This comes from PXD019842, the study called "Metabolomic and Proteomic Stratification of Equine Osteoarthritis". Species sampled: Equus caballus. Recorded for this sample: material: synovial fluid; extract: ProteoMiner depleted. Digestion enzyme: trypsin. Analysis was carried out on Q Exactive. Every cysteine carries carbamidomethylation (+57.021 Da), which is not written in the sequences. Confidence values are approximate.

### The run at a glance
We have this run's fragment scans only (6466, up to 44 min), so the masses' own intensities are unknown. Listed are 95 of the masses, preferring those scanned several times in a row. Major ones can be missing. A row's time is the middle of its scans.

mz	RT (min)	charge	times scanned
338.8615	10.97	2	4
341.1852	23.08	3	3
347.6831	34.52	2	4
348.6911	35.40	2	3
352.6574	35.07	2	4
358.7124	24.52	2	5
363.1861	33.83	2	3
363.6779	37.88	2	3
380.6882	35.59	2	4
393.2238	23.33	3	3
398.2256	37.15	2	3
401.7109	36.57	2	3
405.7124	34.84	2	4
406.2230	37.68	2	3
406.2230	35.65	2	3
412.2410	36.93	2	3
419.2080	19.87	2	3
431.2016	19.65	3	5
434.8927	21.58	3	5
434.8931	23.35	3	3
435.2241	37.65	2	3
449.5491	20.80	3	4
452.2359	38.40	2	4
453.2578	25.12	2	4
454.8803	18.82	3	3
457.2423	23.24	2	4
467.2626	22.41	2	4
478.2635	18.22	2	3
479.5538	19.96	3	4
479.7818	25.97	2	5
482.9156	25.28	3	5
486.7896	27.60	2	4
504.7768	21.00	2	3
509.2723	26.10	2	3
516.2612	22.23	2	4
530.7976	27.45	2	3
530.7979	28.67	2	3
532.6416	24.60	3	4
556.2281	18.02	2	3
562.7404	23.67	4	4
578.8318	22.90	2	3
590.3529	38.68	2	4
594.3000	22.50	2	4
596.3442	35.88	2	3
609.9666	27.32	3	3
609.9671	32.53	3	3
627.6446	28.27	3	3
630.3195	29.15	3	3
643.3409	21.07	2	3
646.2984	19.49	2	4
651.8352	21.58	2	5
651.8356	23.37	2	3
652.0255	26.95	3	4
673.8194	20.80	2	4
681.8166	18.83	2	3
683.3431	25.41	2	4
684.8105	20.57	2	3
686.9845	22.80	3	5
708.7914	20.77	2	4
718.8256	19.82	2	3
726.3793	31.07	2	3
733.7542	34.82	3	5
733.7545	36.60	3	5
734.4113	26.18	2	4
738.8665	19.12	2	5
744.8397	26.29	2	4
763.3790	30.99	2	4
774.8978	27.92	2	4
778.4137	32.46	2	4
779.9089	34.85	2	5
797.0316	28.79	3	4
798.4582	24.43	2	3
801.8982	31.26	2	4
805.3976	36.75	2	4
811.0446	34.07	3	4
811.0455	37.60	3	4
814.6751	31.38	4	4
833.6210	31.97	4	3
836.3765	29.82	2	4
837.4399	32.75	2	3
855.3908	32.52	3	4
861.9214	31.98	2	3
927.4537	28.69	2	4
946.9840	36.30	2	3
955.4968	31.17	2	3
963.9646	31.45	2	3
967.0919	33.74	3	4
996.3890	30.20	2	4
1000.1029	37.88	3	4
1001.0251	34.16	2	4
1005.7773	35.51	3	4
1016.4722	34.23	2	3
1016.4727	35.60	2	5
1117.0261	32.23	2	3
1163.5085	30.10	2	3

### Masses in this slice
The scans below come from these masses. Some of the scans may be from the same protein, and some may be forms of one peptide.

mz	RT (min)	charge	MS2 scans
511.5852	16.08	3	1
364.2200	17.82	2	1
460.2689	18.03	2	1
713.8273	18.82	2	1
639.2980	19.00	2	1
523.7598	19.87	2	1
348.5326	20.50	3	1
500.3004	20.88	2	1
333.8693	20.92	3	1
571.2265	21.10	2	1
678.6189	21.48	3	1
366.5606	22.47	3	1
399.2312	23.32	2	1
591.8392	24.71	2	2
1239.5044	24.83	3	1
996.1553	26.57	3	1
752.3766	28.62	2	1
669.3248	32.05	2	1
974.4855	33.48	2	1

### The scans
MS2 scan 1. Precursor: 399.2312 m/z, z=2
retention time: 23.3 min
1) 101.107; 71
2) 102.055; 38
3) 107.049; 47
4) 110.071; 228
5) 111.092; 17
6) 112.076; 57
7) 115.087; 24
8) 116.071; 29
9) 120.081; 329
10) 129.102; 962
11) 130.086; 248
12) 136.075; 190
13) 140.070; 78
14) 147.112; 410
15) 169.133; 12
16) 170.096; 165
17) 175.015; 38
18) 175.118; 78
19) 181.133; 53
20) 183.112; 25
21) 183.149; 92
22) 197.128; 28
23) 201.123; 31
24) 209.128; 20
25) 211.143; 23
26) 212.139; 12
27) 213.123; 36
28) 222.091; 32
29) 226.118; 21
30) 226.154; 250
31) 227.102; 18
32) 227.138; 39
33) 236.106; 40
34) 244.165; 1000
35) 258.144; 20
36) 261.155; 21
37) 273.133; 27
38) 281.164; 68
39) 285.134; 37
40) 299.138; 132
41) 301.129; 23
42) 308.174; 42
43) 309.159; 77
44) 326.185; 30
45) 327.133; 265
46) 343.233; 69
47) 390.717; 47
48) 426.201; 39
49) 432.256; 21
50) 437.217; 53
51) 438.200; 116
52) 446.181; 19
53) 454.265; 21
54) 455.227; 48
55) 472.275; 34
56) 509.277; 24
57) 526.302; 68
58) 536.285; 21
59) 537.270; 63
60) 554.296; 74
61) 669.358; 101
Proposed sequence: KPDNVPK
Confidence: 0.90
Fragment matches: {"147.112": "y1+", "244.165": "y2+", "343.233": "y3+", "669.358": "y6+", "226.154": "b2+", "455.227": "b4+", "554.296": "b5+", "129.102": "y1-H2O+", "130.086": "y1-NH3+", "227.138": "y2-NH3+", "209.128": "b2-NH3+", "437.217": "b4-H2O+", "438.200": "b4-NH3+", "536.285": "b5-H2O+", "537.270": "b5-NH3+", "101.107": "a1+", "390.717": "prec-NH3++", "169.133": "internal-VP-CO", "197.128": "internal-VP"}

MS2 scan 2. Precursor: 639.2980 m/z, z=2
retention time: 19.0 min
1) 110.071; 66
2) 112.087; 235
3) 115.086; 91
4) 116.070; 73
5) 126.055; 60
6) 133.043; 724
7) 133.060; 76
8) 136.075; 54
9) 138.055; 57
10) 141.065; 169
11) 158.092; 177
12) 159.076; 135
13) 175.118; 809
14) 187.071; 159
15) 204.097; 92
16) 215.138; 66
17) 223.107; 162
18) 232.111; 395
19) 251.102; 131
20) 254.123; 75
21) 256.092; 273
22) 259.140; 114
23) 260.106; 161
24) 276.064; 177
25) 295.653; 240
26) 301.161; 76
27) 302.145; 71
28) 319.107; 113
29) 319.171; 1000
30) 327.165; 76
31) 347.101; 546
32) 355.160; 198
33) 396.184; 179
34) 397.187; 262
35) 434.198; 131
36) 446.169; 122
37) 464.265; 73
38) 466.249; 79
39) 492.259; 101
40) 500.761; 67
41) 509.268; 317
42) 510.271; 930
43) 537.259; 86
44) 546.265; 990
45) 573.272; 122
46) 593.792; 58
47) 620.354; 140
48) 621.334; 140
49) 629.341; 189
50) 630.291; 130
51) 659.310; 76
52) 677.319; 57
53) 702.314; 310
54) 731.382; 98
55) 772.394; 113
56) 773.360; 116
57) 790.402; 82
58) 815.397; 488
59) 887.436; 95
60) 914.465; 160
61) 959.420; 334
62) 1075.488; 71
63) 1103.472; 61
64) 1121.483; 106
Proposed sequence: ADCVLERDGSR
Confidence: 0.99
Fragment matches: {"175.118": "y1+", "319.171": "y3+", "434.198": "y4+", "295.653": "y5++", "466.249": "y8++", "546.265": "y9++", "187.071": "b2+", "347.101": "b3+", "446.169": "b4+", "959.420": "b8+", "1103.472": "b10+", "158.092": "y1-NH3+", "301.161": "y3-H2O+", "302.145": "y3-NH3+", "573.272": "y5-NH3+", "702.314": "y6-NH3+", "815.397": "y7-NH3+", "914.465": "y8-NH3+", "537.259": "y9-H2O++", "159.076": "a2+", "319.107": "a3+", "630.291": "prec-H2O++", "232.111": "internal-CV-CO", "260.106": "internal-CV", "276.064": "internal-DC", "112.087": "Imm-R-NH3", "133.043": "Imm-C(cam)"}

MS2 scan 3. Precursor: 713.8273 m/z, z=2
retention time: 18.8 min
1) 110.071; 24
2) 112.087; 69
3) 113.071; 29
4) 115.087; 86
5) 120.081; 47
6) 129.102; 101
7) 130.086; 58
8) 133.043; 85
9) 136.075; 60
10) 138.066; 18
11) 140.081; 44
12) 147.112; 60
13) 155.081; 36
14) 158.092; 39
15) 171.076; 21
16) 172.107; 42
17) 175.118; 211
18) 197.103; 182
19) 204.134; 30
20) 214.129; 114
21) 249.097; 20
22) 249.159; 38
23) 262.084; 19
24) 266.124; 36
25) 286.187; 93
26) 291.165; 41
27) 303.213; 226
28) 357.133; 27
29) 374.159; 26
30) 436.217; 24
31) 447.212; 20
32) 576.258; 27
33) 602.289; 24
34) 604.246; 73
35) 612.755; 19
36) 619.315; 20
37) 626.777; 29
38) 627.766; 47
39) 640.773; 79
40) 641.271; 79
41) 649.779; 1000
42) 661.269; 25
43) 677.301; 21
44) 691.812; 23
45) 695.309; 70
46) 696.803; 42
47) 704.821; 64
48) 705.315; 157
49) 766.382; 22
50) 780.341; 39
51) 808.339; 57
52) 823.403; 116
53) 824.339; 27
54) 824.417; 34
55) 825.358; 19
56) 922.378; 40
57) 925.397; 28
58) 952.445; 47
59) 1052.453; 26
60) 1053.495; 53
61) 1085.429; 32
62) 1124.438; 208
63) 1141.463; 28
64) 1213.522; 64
Proposed sequence: GRCTEGFNSDRK
Confidence: 0.99
Fragment matches: {"147.112": "y1+", "303.213": "y2+", "619.315": "y5+", "766.382": "y6+", "823.403": "y7+", "952.445": "y8+", "1053.495": "y9+", "1213.522": "y10+", "214.129": "b2+", "374.159": "b3+", "604.246": "b5+", "661.269": "b6+", "808.339": "b7+", "922.378": "b8+", "1124.438": "b10+", "640.773": "b11++", "129.102": "y1-H2O+", "130.086": "y1-NH3+", "286.187": "y2-NH3+", "602.289": "y5-NH3+", "197.103": "b2-NH3+", "357.133": "b3-NH3+", "576.258": "a5+", "780.341": "a7+", "704.821": "prec-H2O++", "705.315": "prec-NH3++", "262.084": "internal-CT", "112.087": "Imm-R-NH3", "120.081": "Imm-F", "133.043": "Imm-C(cam)", "641.271": "b11++ M+1"}

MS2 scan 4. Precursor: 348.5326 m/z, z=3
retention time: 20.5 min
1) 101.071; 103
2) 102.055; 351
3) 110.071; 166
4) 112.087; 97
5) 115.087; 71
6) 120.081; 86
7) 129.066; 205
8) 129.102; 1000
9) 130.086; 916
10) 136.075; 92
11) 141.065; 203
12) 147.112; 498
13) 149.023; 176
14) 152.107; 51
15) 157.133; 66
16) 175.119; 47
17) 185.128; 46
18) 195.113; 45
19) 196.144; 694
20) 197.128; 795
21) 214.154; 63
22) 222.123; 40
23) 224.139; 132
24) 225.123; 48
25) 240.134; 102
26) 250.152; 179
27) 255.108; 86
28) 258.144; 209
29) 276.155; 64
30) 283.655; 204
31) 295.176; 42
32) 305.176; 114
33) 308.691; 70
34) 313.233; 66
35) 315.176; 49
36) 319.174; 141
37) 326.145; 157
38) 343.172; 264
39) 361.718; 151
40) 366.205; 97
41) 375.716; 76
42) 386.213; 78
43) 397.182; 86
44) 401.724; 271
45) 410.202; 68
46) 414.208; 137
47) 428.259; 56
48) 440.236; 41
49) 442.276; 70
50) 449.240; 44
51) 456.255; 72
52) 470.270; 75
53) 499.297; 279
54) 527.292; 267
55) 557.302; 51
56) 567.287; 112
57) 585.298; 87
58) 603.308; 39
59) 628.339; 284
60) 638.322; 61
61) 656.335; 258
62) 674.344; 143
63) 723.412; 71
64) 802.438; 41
Proposed sequence: QLADRALEK
Confidence: 0.99
Fragment matches: {"147.112": "y1+", "276.155": "y2+", "308.691": "y5++", "366.205": "y6++", "802.438": "y7+", "401.724": "y7++", "449.240": "b8++", "129.102": "y1-H2O+", "130.086": "y1-NH3+", "258.144": "y2-H2O+", "224.139": "b2-H2O+", "225.123": "b2-NH3+", "295.176": "b3-H2O+", "410.202": "b4-H2O+", "567.287": "b5-NH3+", "283.655": "b5-H2O++", "638.322": "b6-NH3+", "319.174": "b6-H2O++", "375.716": "b7-H2O++", "440.236": "b8-H2O++", "101.071": "a1+", "214.154": "a2+", "343.172": "internal-ADR", "414.208": "internal-ADRA", "456.255": "internal-LADR", "470.270": "internal-RALE", "102.055": "Imm-E", "112.087": "Imm-R-NH3"}

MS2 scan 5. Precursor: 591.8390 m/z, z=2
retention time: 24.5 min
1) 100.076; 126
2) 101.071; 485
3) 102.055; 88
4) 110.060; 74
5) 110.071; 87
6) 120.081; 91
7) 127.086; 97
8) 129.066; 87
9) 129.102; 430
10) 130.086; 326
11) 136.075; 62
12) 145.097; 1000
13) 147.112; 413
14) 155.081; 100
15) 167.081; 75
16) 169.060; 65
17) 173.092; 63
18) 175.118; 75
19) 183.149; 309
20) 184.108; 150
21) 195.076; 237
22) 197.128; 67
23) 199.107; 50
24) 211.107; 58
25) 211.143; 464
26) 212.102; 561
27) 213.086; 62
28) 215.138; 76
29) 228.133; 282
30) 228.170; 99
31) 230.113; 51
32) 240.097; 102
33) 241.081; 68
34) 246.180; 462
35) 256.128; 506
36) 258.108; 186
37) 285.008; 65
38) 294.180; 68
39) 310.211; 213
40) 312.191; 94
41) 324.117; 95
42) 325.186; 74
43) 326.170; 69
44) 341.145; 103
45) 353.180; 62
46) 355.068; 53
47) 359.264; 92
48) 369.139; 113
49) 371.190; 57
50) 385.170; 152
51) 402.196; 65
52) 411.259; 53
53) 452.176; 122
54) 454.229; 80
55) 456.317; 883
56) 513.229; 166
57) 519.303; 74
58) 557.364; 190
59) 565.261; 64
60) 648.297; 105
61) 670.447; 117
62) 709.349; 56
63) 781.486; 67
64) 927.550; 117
Proposed sequence: (+26.02)-TQEQLTPLVK
Confidence: 0.90
Fragment matches: {"147.112": "y1+", "246.180": "y2+", "359.264": "y3+", "456.317": "y4+", "557.364": "y5+", "670.447": "y6+", "927.550": "y8+", "256.128": "b2+", "385.170": "b3+", "513.229": "b4+", "129.102": "y1-H2O+", "130.086": "y1-NH3+", "228.170": "y2-H2O+", "781.486": "y7-NH3+", "519.303": "y9-H2O++", "709.349": "b6-H2O+", "100.076": "a1+", "228.133": "a2+", "294.180": "internal-LTP-H2O", "310.211": "internal-PLV", "312.191": "internal-LTP", "353.180": "internal-EQL-H2O", "371.190": "internal-EQL", "411.259": "internal-TPLV", "101.071": "Imm-Q", "102.055": "Imm-E"}

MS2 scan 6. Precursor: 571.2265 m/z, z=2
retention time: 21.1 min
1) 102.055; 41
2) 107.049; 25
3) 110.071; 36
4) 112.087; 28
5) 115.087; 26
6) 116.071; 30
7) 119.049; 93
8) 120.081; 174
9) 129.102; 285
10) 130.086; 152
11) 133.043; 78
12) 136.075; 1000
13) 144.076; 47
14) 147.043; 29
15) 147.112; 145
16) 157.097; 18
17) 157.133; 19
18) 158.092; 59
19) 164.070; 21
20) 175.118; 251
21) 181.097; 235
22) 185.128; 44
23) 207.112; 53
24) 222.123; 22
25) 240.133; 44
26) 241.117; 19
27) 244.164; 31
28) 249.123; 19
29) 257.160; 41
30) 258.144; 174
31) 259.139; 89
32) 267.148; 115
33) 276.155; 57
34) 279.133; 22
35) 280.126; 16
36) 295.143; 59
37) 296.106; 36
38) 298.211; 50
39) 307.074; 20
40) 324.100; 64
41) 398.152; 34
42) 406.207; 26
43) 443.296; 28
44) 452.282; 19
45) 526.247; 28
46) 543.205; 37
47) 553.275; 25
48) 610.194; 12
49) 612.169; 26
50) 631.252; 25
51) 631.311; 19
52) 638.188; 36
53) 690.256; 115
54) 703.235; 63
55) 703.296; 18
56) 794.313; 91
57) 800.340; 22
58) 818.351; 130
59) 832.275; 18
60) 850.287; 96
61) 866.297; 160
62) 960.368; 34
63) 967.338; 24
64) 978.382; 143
Proposed sequence: YCYELDEK + a sodium ion in place of a proton (+21.982 Da) (site open)
Confidence: 0.90
Fragment matches: {"147.112": "y1+", "276.155": "y2+", "526.247": "y4+", "818.351": "y6+", "978.382": "y7+", "324.100": "b2+", "866.297": "b6+", "129.102": "y1-H2O+", "130.086": "y1-NH3+", "258.144": "y2-H2O+", "800.340": "y6-H2O+", "960.368": "y7-H2O+", "296.106": "a2+", "543.205": "internal-YELD(+21.98)", "102.055": "Imm-E", "133.043": "Imm-C(cam)", "136.075": "Imm-Y"}

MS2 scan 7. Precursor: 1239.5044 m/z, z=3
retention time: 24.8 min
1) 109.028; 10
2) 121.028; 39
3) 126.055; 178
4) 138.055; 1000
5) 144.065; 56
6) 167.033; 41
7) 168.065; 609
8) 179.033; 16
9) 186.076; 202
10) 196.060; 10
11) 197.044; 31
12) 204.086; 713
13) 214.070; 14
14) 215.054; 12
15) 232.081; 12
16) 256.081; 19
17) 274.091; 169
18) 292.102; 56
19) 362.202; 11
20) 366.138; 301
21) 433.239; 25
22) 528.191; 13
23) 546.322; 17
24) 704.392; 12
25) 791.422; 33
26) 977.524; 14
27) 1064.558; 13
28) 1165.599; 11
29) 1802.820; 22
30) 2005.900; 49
Proposed sequence: DFN(+1913.68)CTTSSVSSALANTK
Confidence: 0.90
Fragment matches: {"362.202": "y3+", "433.239": "y4+", "546.322": "y5+", "704.392": "y7+", "791.422": "y8+", "977.524": "y10+", "1064.558": "y11+", "1165.599": "y12+", "138.055": "HexNAc fragment oxonium", "144.065": "HexNAc fragment oxonium", "168.065": "HexNAc-2H2O oxonium", "186.076": "HexNAc-H2O oxonium", "204.086": "HexNAc oxonium", "274.091": "NeuAc-H2O oxonium", "292.102": "NeuAc oxonium", "366.138": "HexHexNAc oxonium", "528.191": "Hex2HexNAc oxonium", "1802.820": "Y0+", "2005.900": "Y1+"}

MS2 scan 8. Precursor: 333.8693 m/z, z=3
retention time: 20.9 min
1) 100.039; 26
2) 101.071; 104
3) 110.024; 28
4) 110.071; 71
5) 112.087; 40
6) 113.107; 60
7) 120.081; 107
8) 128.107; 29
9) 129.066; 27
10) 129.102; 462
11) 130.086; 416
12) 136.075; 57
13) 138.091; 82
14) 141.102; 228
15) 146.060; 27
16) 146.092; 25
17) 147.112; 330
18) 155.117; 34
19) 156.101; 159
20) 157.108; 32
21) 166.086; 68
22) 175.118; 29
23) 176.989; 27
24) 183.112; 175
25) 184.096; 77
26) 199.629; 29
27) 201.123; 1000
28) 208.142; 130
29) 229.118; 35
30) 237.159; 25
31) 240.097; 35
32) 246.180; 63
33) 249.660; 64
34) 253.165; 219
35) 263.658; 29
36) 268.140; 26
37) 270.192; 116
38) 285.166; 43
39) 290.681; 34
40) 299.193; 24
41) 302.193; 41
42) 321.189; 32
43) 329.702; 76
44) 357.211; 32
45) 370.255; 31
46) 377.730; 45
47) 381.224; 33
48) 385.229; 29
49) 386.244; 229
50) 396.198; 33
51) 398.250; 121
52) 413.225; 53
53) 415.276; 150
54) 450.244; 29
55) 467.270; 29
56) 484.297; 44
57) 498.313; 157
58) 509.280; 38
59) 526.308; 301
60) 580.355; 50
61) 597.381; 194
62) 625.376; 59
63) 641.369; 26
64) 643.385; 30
Proposed sequence: DLLRQQVK
Confidence: 0.60
Competing matches: LRQQIDVK, 0.35
Fragment matches (top candidate): {"147.112": "y1+", "246.180": "y2+", "329.702": "y5++", "386.244": "y6++", "229.118": "b2+", "129.102": "y1-H2O+", "130.086": "y1-NH3+", "357.211": "y3-NH3+", "641.369": "y5-NH3+", "321.189": "y5-NH3++", "377.730": "y6-NH3++", "201.123": "a2+", "398.250": "internal-LRQ", "413.225": "internal-RQQ", "526.308": "internal-LRQQ", "101.071": "Imm-Q", "112.087": "Imm-R-NH3"}

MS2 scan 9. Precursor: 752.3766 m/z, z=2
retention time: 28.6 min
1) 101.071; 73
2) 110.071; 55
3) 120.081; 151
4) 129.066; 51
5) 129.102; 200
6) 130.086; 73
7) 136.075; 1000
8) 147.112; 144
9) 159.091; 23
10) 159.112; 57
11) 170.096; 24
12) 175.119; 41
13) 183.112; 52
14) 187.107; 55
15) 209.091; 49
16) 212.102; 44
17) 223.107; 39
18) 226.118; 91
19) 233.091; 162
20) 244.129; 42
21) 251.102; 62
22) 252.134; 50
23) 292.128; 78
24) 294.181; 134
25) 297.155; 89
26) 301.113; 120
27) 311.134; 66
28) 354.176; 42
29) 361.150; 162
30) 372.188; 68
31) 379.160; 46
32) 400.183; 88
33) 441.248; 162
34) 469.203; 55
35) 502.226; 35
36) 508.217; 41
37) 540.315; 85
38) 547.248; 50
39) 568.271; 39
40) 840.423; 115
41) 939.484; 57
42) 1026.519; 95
Proposed sequence: GAYSVSVGGADVFFK
Confidence: 0.99
Fragment matches: {"147.112": "y1+", "294.181": "y2+", "441.248": "y3+", "540.315": "y4+", "840.423": "y8+", "939.484": "y9+", "1026.519": "y10+", "129.066": "b2+", "292.128": "b3+", "379.160": "b4+", "129.102": "y1-H2O+", "130.086": "y1-NH3+", "361.150": "b4-H2O+", "547.248": "b6-H2O+", "101.071": "a2+", "159.112": "internal-SV-CO", "187.107": "internal-SV", "223.107": "internal-YS-CO", "226.118": "internal-SVG-H2O", "233.091": "internal-YS-H2O", "244.129": "internal-SVG", "251.102": "internal-YS", "301.113": "internal-GGAD", "120.081": "Imm-F", "136.075": "Imm-Y"}

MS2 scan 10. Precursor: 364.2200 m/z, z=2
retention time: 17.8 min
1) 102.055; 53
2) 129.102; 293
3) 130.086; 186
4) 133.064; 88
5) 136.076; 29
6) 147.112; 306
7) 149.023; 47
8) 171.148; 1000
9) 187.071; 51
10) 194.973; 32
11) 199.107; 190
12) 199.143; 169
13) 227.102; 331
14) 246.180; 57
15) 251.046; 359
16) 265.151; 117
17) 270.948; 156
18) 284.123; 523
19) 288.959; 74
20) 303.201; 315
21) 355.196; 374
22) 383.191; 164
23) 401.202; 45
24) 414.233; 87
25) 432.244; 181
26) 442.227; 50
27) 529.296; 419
Proposed sequence: VVPEGVK
Confidence: 0.99
Fragment matches: {"147.112": "y1+", "246.180": "y2+", "303.201": "y3+", "432.244": "y4+", "529.296": "y5+", "265.151": "y5++", "199.143": "b2+", "129.102": "y1-H2O+", "130.086": "y1-NH3+", "414.233": "y4-H2O+", "171.148": "a2+", "187.071": "internal-EG", "199.107": "internal-PE-CO", "227.102": "internal-PE", "284.123": "internal-PEG", "383.191": "internal-VPEG", "102.055": "Imm-E"}

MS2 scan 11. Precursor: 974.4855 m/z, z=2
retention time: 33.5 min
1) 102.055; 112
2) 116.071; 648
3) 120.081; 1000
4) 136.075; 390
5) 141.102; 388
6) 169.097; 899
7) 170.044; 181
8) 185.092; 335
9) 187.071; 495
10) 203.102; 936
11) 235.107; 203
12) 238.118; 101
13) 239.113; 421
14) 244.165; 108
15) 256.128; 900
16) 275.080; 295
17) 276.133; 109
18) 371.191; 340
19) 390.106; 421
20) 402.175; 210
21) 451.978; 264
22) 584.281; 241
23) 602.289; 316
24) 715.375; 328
Proposed sequence: THYSLITSFGELDLPASP
Confidence: 0.90
Fragment matches: {"116.071": "y1+", "203.102": "y2+", "371.191": "y4+", "239.113": "b2+", "402.175": "b3+", "602.289": "b5+", "715.375": "b6+", "185.092": "y2-H2O+", "256.128": "y3-H2O+", "584.281": "b5-H2O+", "141.102": "internal-PA-CO", "169.097": "internal-PA", "187.071": "internal-GE", "235.107": "internal-SF", "102.055": "Imm-E", "120.081": "Imm-F", "136.075": "Imm-Y"}

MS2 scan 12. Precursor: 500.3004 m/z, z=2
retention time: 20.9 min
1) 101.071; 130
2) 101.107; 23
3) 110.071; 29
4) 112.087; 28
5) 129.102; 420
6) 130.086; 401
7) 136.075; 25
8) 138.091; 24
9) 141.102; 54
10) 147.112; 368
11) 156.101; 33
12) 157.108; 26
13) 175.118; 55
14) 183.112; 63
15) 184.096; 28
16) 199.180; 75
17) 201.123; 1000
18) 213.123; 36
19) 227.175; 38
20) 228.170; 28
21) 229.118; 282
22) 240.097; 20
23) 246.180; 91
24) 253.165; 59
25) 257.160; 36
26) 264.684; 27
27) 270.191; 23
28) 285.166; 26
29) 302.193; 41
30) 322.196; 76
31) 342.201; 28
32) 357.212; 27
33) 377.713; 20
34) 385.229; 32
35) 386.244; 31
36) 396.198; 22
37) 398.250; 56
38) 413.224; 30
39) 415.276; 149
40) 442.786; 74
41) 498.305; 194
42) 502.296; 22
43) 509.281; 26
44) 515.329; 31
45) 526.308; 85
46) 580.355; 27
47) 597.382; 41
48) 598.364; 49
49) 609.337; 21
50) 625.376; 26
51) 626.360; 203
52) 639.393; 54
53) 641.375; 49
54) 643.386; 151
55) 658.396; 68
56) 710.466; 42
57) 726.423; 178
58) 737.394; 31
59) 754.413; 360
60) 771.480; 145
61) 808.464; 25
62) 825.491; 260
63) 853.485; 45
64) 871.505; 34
Proposed sequence: DLLRQQVK
Confidence: 0.99
Fragment matches: {"147.112": "y1+", "246.180": "y2+", "502.296": "y4+", "658.396": "y5+", "771.480": "y6+", "386.244": "y6++", "442.786": "y7++", "229.118": "b2+", "342.201": "b3+", "498.305": "b4+", "626.360": "b5+", "754.413": "b6+", "377.713": "b6++", "853.485": "b7+", "129.102": "y1-H2O+", "130.086": "y1-NH3+", "228.170": "y2-H2O+", "357.212": "y3-NH3+", "641.375": "y5-NH3+", "609.337": "b5-NH3+", "737.394": "b6-NH3+", "201.123": "a2+", "598.364": "a5+", "726.423": "a6+", "825.491": "a7+", "199.180": "internal-LL-CO", "227.175": "internal-LL", "270.191": "internal-LR", "285.166": "internal-RQ", "398.250": "internal-LRQ", "413.224": "internal-RQQ", "526.308": "internal-LRQQ", "101.071": "Imm-Q", "101.107": "Imm-K", "112.087": "Imm-R-NH3"}

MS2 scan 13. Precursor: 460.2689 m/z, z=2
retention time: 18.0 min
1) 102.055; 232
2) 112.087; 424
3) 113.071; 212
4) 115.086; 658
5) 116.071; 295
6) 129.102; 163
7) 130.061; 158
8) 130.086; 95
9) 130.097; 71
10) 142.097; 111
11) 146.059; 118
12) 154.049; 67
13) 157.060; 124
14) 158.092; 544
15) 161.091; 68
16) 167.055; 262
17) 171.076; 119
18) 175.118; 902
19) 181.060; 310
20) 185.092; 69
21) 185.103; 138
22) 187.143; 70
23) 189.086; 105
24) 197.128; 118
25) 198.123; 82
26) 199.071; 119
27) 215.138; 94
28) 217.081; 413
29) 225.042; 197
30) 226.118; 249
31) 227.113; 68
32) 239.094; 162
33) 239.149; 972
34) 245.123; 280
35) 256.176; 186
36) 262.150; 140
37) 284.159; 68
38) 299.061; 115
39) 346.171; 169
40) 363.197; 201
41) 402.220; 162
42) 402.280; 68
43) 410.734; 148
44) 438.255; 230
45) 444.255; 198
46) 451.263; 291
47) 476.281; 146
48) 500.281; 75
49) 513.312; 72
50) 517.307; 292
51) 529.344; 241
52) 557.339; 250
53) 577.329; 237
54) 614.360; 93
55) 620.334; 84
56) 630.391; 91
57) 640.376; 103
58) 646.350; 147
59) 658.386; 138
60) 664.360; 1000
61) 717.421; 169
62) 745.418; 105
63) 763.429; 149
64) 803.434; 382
Proposed sequence: VRSTITSR
Confidence: 0.99
Fragment matches: {"175.118": "y1+", "262.150": "y2+", "363.197": "y3+", "476.281": "y4+", "577.329": "y5+", "664.360": "y6+", "410.734": "y7++", "256.176": "b2+", "444.255": "b4+", "557.339": "b5+", "658.386": "b6+", "745.418": "b7+", "158.092": "y1-NH3+", "245.123": "y2-NH3+", "346.171": "y3-NH3+", "646.350": "y6-H2O+", "803.434": "y7-NH3+", "402.220": "y7-NH3++", "239.149": "b2-NH3+", "640.376": "b6-H2O+", "529.344": "a5+", "630.391": "a6+", "717.421": "a7+", "451.263": "prec-H2O++", "161.091": "internal-ST-CO", "171.076": "internal-ST-H2O", "187.143": "internal-TI-CO", "189.086": "internal-ST", "197.128": "internal-TI-H2O", "215.138": "internal-TI", "112.087": "Imm-R-NH3"}

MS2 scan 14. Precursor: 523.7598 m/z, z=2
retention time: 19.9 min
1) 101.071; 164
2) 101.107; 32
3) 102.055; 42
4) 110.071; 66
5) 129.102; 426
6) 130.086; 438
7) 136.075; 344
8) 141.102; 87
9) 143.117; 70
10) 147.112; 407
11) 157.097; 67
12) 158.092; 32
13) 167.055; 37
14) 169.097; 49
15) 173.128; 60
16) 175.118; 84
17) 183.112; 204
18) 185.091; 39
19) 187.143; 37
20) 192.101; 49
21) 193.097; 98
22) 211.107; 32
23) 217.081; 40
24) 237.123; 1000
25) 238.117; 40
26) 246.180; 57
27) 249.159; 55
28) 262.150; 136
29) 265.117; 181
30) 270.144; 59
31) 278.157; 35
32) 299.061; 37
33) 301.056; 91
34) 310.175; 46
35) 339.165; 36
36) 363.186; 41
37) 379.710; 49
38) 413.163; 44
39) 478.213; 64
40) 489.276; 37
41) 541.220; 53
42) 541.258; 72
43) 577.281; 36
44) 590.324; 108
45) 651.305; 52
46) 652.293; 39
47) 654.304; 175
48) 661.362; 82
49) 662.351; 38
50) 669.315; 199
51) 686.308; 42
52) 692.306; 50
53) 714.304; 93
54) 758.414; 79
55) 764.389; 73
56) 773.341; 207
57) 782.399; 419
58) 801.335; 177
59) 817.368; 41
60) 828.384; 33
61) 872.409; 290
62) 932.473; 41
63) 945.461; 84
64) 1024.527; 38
Proposed sequence: TYLQGESVK with a sodium ion in place of a proton (+21.982 Da) (unlocalised)
Confidence: 0.90
Fragment matches: {"147.112": "y1+", "246.180": "y2+", "541.258": "y5+", "669.315": "y6+", "782.399": "y7+", "945.461": "y8+", "265.117": "b2+", "714.304": "b6+", "801.335": "b7+", "129.102": "y1-H2O+", "130.086": "y1-NH3+", "651.305": "y6-H2O+", "652.293": "y6-NH3+", "764.389": "y7-H2O+", "237.123": "a2+", "686.308": "a6+", "773.341": "a7+", "101.071": "Imm-Q", "101.107": "Imm-K", "136.075": "Imm-Y"}

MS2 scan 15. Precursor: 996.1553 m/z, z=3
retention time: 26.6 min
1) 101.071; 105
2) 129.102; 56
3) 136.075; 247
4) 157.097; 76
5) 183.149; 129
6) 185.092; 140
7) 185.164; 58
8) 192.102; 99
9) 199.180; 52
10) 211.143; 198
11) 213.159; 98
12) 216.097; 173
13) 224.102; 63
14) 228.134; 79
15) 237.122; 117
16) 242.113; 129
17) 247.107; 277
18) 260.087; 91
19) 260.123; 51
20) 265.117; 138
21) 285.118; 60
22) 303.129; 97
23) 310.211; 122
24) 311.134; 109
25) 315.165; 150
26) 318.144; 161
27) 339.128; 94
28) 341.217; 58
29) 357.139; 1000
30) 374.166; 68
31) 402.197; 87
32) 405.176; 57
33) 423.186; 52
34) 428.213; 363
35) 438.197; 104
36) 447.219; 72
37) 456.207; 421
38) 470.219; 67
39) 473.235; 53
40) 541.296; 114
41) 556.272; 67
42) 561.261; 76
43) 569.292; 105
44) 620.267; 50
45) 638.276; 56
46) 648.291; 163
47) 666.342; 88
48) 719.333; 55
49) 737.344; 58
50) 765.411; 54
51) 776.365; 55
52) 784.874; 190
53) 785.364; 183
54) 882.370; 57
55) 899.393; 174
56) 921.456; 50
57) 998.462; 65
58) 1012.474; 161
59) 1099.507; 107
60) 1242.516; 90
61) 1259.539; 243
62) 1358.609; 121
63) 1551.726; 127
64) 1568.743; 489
Proposed sequence: no peptide assigned

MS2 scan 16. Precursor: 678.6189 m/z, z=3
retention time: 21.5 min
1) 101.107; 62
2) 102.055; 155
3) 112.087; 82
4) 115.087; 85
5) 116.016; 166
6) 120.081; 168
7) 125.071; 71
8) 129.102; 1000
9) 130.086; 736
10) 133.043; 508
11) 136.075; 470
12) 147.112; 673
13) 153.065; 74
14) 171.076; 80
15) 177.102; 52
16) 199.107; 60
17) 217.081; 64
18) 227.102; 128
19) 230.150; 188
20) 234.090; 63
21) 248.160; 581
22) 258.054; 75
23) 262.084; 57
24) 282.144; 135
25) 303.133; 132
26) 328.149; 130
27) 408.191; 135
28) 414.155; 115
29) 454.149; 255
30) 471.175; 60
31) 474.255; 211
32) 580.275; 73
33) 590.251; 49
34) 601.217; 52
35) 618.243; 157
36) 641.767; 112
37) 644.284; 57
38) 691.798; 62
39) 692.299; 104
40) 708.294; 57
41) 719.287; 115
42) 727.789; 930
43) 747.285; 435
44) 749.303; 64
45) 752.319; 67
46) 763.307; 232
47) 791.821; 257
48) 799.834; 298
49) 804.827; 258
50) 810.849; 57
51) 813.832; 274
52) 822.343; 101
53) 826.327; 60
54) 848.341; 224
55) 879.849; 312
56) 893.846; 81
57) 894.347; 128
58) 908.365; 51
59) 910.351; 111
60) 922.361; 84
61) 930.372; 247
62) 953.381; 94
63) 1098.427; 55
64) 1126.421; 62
Proposed sequence: CN(-17.03)RGFEYSERGDATCTK
Confidence: 0.75
Fragment matches: {"147.112": "y1+", "248.160": "y2+", "408.191": "y3+", "580.275": "y5+", "752.319": "y7+", "644.284": "y11++", "810.849": "y14++", "258.054": "b2+", "414.155": "b3+", "471.175": "b4+", "618.243": "b5+", "747.285": "b6+", "910.351": "b7+", "1126.421": "b9+", "641.767": "b10++", "727.789": "b12++", "763.307": "b13++", "813.832": "b14++", "893.846": "b15++", "129.102": "y1-H2O+", "130.086": "y1-NH3+", "230.150": "y2-H2O+", "454.149": "b4-NH3+", "601.217": "b5-NH3+", "804.827": "b14-H2O++", "133.043": "a1+", "590.251": "a5+", "719.287": "a6+", "1098.427": "a9+", "217.081": "internal-SE", "234.090": "internal-TC-CO", "262.084": "internal-TC", "101.107": "Imm-K", "102.055": "Imm-E", "112.087": "Imm-R-NH3", "120.081": "Imm-F", "136.075": "Imm-Y", "894.347": "b15++ M+1"}

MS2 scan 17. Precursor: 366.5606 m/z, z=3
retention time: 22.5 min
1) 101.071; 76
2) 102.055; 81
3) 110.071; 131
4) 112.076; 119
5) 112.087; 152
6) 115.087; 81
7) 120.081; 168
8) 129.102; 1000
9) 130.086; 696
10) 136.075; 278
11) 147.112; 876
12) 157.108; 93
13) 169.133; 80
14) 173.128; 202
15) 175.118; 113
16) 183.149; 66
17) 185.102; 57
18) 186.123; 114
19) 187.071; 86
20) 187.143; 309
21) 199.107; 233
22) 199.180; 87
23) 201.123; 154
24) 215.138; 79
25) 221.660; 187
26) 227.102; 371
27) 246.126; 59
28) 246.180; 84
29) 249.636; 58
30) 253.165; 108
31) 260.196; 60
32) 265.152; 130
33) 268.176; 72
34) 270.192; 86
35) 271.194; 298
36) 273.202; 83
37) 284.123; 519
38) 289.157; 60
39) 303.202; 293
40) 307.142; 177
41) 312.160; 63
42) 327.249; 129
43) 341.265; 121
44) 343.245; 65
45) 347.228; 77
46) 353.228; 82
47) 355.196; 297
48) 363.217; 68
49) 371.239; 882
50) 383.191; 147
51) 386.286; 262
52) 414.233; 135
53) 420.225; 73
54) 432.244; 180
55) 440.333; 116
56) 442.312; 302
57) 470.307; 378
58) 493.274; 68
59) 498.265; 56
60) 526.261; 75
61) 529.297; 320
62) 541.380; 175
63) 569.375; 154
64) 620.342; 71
Relative to scan 10, the neutral mass is about 370.23 Da heavier. Shared peaks include scan 10's y1+, y2+, y3+, y4+, y5+ and y5++. Moved by the same mass: that scan's b2+ to 569.375 (b5+ here).
Proposed sequence: TLRVVPEGVK
Confidence: 0.99
Fragment matches: {"147.112": "y1+", "246.180": "y2+", "303.202": "y3+", "432.244": "y4+", "529.297": "y5+", "265.152": "y5++", "215.138": "b2+", "371.239": "b3+", "186.123": "b3++", "470.307": "b4+", "569.375": "b5+", "129.102": "y1-H2O+", "130.086": "y1-NH3+", "414.233": "y4-H2O+", "353.228": "b3-H2O+", "187.143": "a2+", "343.245": "a3+", "442.312": "a4+", "541.380": "a5+", "284.123": "internal-PEG", "383.191": "internal-VPEG", "102.055": "Imm-E", "112.087": "Imm-R-NH3"}

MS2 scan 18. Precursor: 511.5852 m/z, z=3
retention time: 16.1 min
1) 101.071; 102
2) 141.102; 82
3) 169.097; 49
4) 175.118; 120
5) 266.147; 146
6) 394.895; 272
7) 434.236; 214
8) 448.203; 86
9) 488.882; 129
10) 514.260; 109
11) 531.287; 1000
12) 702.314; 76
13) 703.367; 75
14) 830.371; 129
Proposed sequence: GGTSREGGQTAPASTR
Confidence: 0.90
Fragment matches: {"175.118": "y1+", "434.236": "y4+", "531.287": "y5+", "266.147": "y5++", "703.367": "y7+", "702.314": "b8+", "830.371": "b9+", "514.260": "y5-NH3+", "141.102": "internal-AP-CO", "169.097": "internal-AP", "101.071": "Imm-Q"}

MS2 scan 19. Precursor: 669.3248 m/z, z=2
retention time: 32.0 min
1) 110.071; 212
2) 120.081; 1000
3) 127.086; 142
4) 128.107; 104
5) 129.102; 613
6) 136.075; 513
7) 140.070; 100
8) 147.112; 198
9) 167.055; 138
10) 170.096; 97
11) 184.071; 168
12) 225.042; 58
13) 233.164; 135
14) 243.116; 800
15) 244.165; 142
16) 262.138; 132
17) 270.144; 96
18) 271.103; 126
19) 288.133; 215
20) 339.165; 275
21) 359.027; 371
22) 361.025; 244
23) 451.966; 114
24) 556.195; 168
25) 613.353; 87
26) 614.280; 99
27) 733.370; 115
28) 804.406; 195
Proposed sequence: unknown

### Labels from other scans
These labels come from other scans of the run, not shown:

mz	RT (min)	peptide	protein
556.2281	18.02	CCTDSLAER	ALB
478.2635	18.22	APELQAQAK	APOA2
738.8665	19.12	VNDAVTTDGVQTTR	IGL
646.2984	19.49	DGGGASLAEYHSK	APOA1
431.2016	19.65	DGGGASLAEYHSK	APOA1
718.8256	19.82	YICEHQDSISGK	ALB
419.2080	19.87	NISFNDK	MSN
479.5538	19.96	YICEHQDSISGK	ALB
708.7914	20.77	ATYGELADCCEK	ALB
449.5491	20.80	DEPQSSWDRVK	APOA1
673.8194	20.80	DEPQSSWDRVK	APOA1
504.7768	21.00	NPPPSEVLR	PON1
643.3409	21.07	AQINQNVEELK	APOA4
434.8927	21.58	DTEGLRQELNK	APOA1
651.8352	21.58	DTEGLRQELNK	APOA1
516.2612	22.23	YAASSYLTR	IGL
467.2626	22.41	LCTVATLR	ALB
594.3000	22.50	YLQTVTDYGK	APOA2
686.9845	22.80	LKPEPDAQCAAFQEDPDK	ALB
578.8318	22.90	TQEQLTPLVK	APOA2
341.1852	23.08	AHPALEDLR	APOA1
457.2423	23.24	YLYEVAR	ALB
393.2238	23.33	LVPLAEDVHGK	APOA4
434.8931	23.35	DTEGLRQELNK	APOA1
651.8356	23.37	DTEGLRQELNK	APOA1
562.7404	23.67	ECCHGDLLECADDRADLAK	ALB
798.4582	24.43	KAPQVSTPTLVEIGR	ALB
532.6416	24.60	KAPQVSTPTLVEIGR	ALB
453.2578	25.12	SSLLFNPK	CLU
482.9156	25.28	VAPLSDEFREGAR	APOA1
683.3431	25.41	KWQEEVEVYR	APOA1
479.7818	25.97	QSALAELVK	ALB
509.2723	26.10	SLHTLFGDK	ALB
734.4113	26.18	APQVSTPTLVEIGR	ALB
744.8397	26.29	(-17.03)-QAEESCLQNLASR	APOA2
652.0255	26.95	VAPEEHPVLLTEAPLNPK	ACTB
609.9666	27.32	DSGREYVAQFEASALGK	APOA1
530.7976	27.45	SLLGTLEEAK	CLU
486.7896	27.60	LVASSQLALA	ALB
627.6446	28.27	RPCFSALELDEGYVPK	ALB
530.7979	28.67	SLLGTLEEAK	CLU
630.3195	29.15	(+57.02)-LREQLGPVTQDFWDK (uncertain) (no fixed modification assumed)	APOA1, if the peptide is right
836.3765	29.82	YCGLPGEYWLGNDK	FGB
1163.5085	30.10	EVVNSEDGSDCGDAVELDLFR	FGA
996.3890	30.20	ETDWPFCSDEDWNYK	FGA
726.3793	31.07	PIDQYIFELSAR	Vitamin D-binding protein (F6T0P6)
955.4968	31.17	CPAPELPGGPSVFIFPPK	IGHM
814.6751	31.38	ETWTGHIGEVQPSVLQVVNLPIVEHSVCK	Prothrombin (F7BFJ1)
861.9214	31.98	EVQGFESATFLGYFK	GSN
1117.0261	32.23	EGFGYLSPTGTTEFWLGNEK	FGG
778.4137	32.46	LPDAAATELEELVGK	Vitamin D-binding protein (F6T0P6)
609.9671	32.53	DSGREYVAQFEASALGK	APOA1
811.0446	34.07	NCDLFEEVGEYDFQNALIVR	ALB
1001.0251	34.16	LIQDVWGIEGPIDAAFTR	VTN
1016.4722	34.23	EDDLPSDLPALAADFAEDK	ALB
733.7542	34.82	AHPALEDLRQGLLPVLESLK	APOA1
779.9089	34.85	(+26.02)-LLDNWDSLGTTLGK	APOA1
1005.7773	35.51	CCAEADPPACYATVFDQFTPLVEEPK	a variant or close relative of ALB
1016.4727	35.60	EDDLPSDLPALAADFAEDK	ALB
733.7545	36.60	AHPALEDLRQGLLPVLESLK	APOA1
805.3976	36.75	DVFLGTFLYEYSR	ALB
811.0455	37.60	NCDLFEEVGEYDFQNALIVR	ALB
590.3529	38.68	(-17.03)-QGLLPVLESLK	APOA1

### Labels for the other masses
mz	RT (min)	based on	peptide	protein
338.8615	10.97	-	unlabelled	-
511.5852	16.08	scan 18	GGTSREGGQTAPASTR	GSN
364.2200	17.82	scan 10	VVPEGVK	Complement C5 (A0A9L0RMF3)
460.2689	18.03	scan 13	VRSTITSR	ITIH2
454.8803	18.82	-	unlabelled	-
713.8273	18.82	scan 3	GRCTEGFNSDRK	VTN
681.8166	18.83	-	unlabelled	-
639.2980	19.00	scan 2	ADCVLERDGSR	COMP
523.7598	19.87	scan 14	TYLQGESVK plus a sodium ion in place of a proton (+21.982 Da), site not determined	CFH
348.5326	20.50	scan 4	QLADRALEK	hrg
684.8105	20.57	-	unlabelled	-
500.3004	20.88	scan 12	DLLRQQVK	THBS4
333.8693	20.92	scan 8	DLLRQQVK (uncertain)	THBS4, if the peptide is right
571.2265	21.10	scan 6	YCYELDEK and a sodium ion in place of a proton (+21.982 Da), position not fixed by the fragments	VTN
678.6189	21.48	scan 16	CN(-17.03)RGFEYSERGDATCTK (uncertain)	CFH, if the peptide is right
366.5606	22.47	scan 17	TLRVVPEGVK	Complement C5 (A0A9L0RMF3)
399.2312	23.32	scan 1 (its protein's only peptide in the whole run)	KPDNVPK	RNF20 (rests on one peptide)
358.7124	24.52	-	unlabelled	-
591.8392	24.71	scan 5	(+26.02)-TQEQLTPLVK	APOA2
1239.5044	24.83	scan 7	DFN(+1913.68)CTTSSVSSALANTK	hrg
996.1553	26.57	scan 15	unlabelled	-
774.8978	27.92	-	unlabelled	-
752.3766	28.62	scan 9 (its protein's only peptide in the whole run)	GAYSVSVGGADVFFK	CRP (rests on one peptide)
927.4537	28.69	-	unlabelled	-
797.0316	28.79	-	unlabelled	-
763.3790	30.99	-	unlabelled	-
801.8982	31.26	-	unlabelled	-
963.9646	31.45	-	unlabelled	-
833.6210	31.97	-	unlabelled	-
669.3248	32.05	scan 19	unlabelled	-
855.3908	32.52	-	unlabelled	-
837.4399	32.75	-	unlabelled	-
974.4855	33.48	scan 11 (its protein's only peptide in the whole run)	THYSLITSFGELDLPASP	ENOPH1 (rests on one peptide)
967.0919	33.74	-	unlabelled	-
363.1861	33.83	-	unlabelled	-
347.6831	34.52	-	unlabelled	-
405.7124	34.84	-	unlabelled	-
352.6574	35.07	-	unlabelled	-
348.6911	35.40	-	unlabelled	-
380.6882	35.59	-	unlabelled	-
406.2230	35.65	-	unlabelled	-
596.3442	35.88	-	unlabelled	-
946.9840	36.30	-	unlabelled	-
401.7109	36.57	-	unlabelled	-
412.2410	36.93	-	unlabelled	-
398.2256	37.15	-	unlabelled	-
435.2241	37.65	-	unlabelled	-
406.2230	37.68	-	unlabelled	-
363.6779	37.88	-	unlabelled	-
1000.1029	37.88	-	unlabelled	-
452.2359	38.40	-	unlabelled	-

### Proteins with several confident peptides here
- Scans 3 and 6: 2 peptides of Vitronectin (VTN, F6V881). These scans cover residues 26-37 and 183-190 of its 485 residues.
- Scans 4 and 7: 2 peptides of Histidine-rich glycoprotein (hrg, A0A915VF08). These scans cover residues 126-142 and 159-167 of its 509 residues.
- Scans 10 and 17: 2 peptides of Complement C5 (C5, A0A9L0RMF3). These scans cover residues 926-935 of its 1679 residues.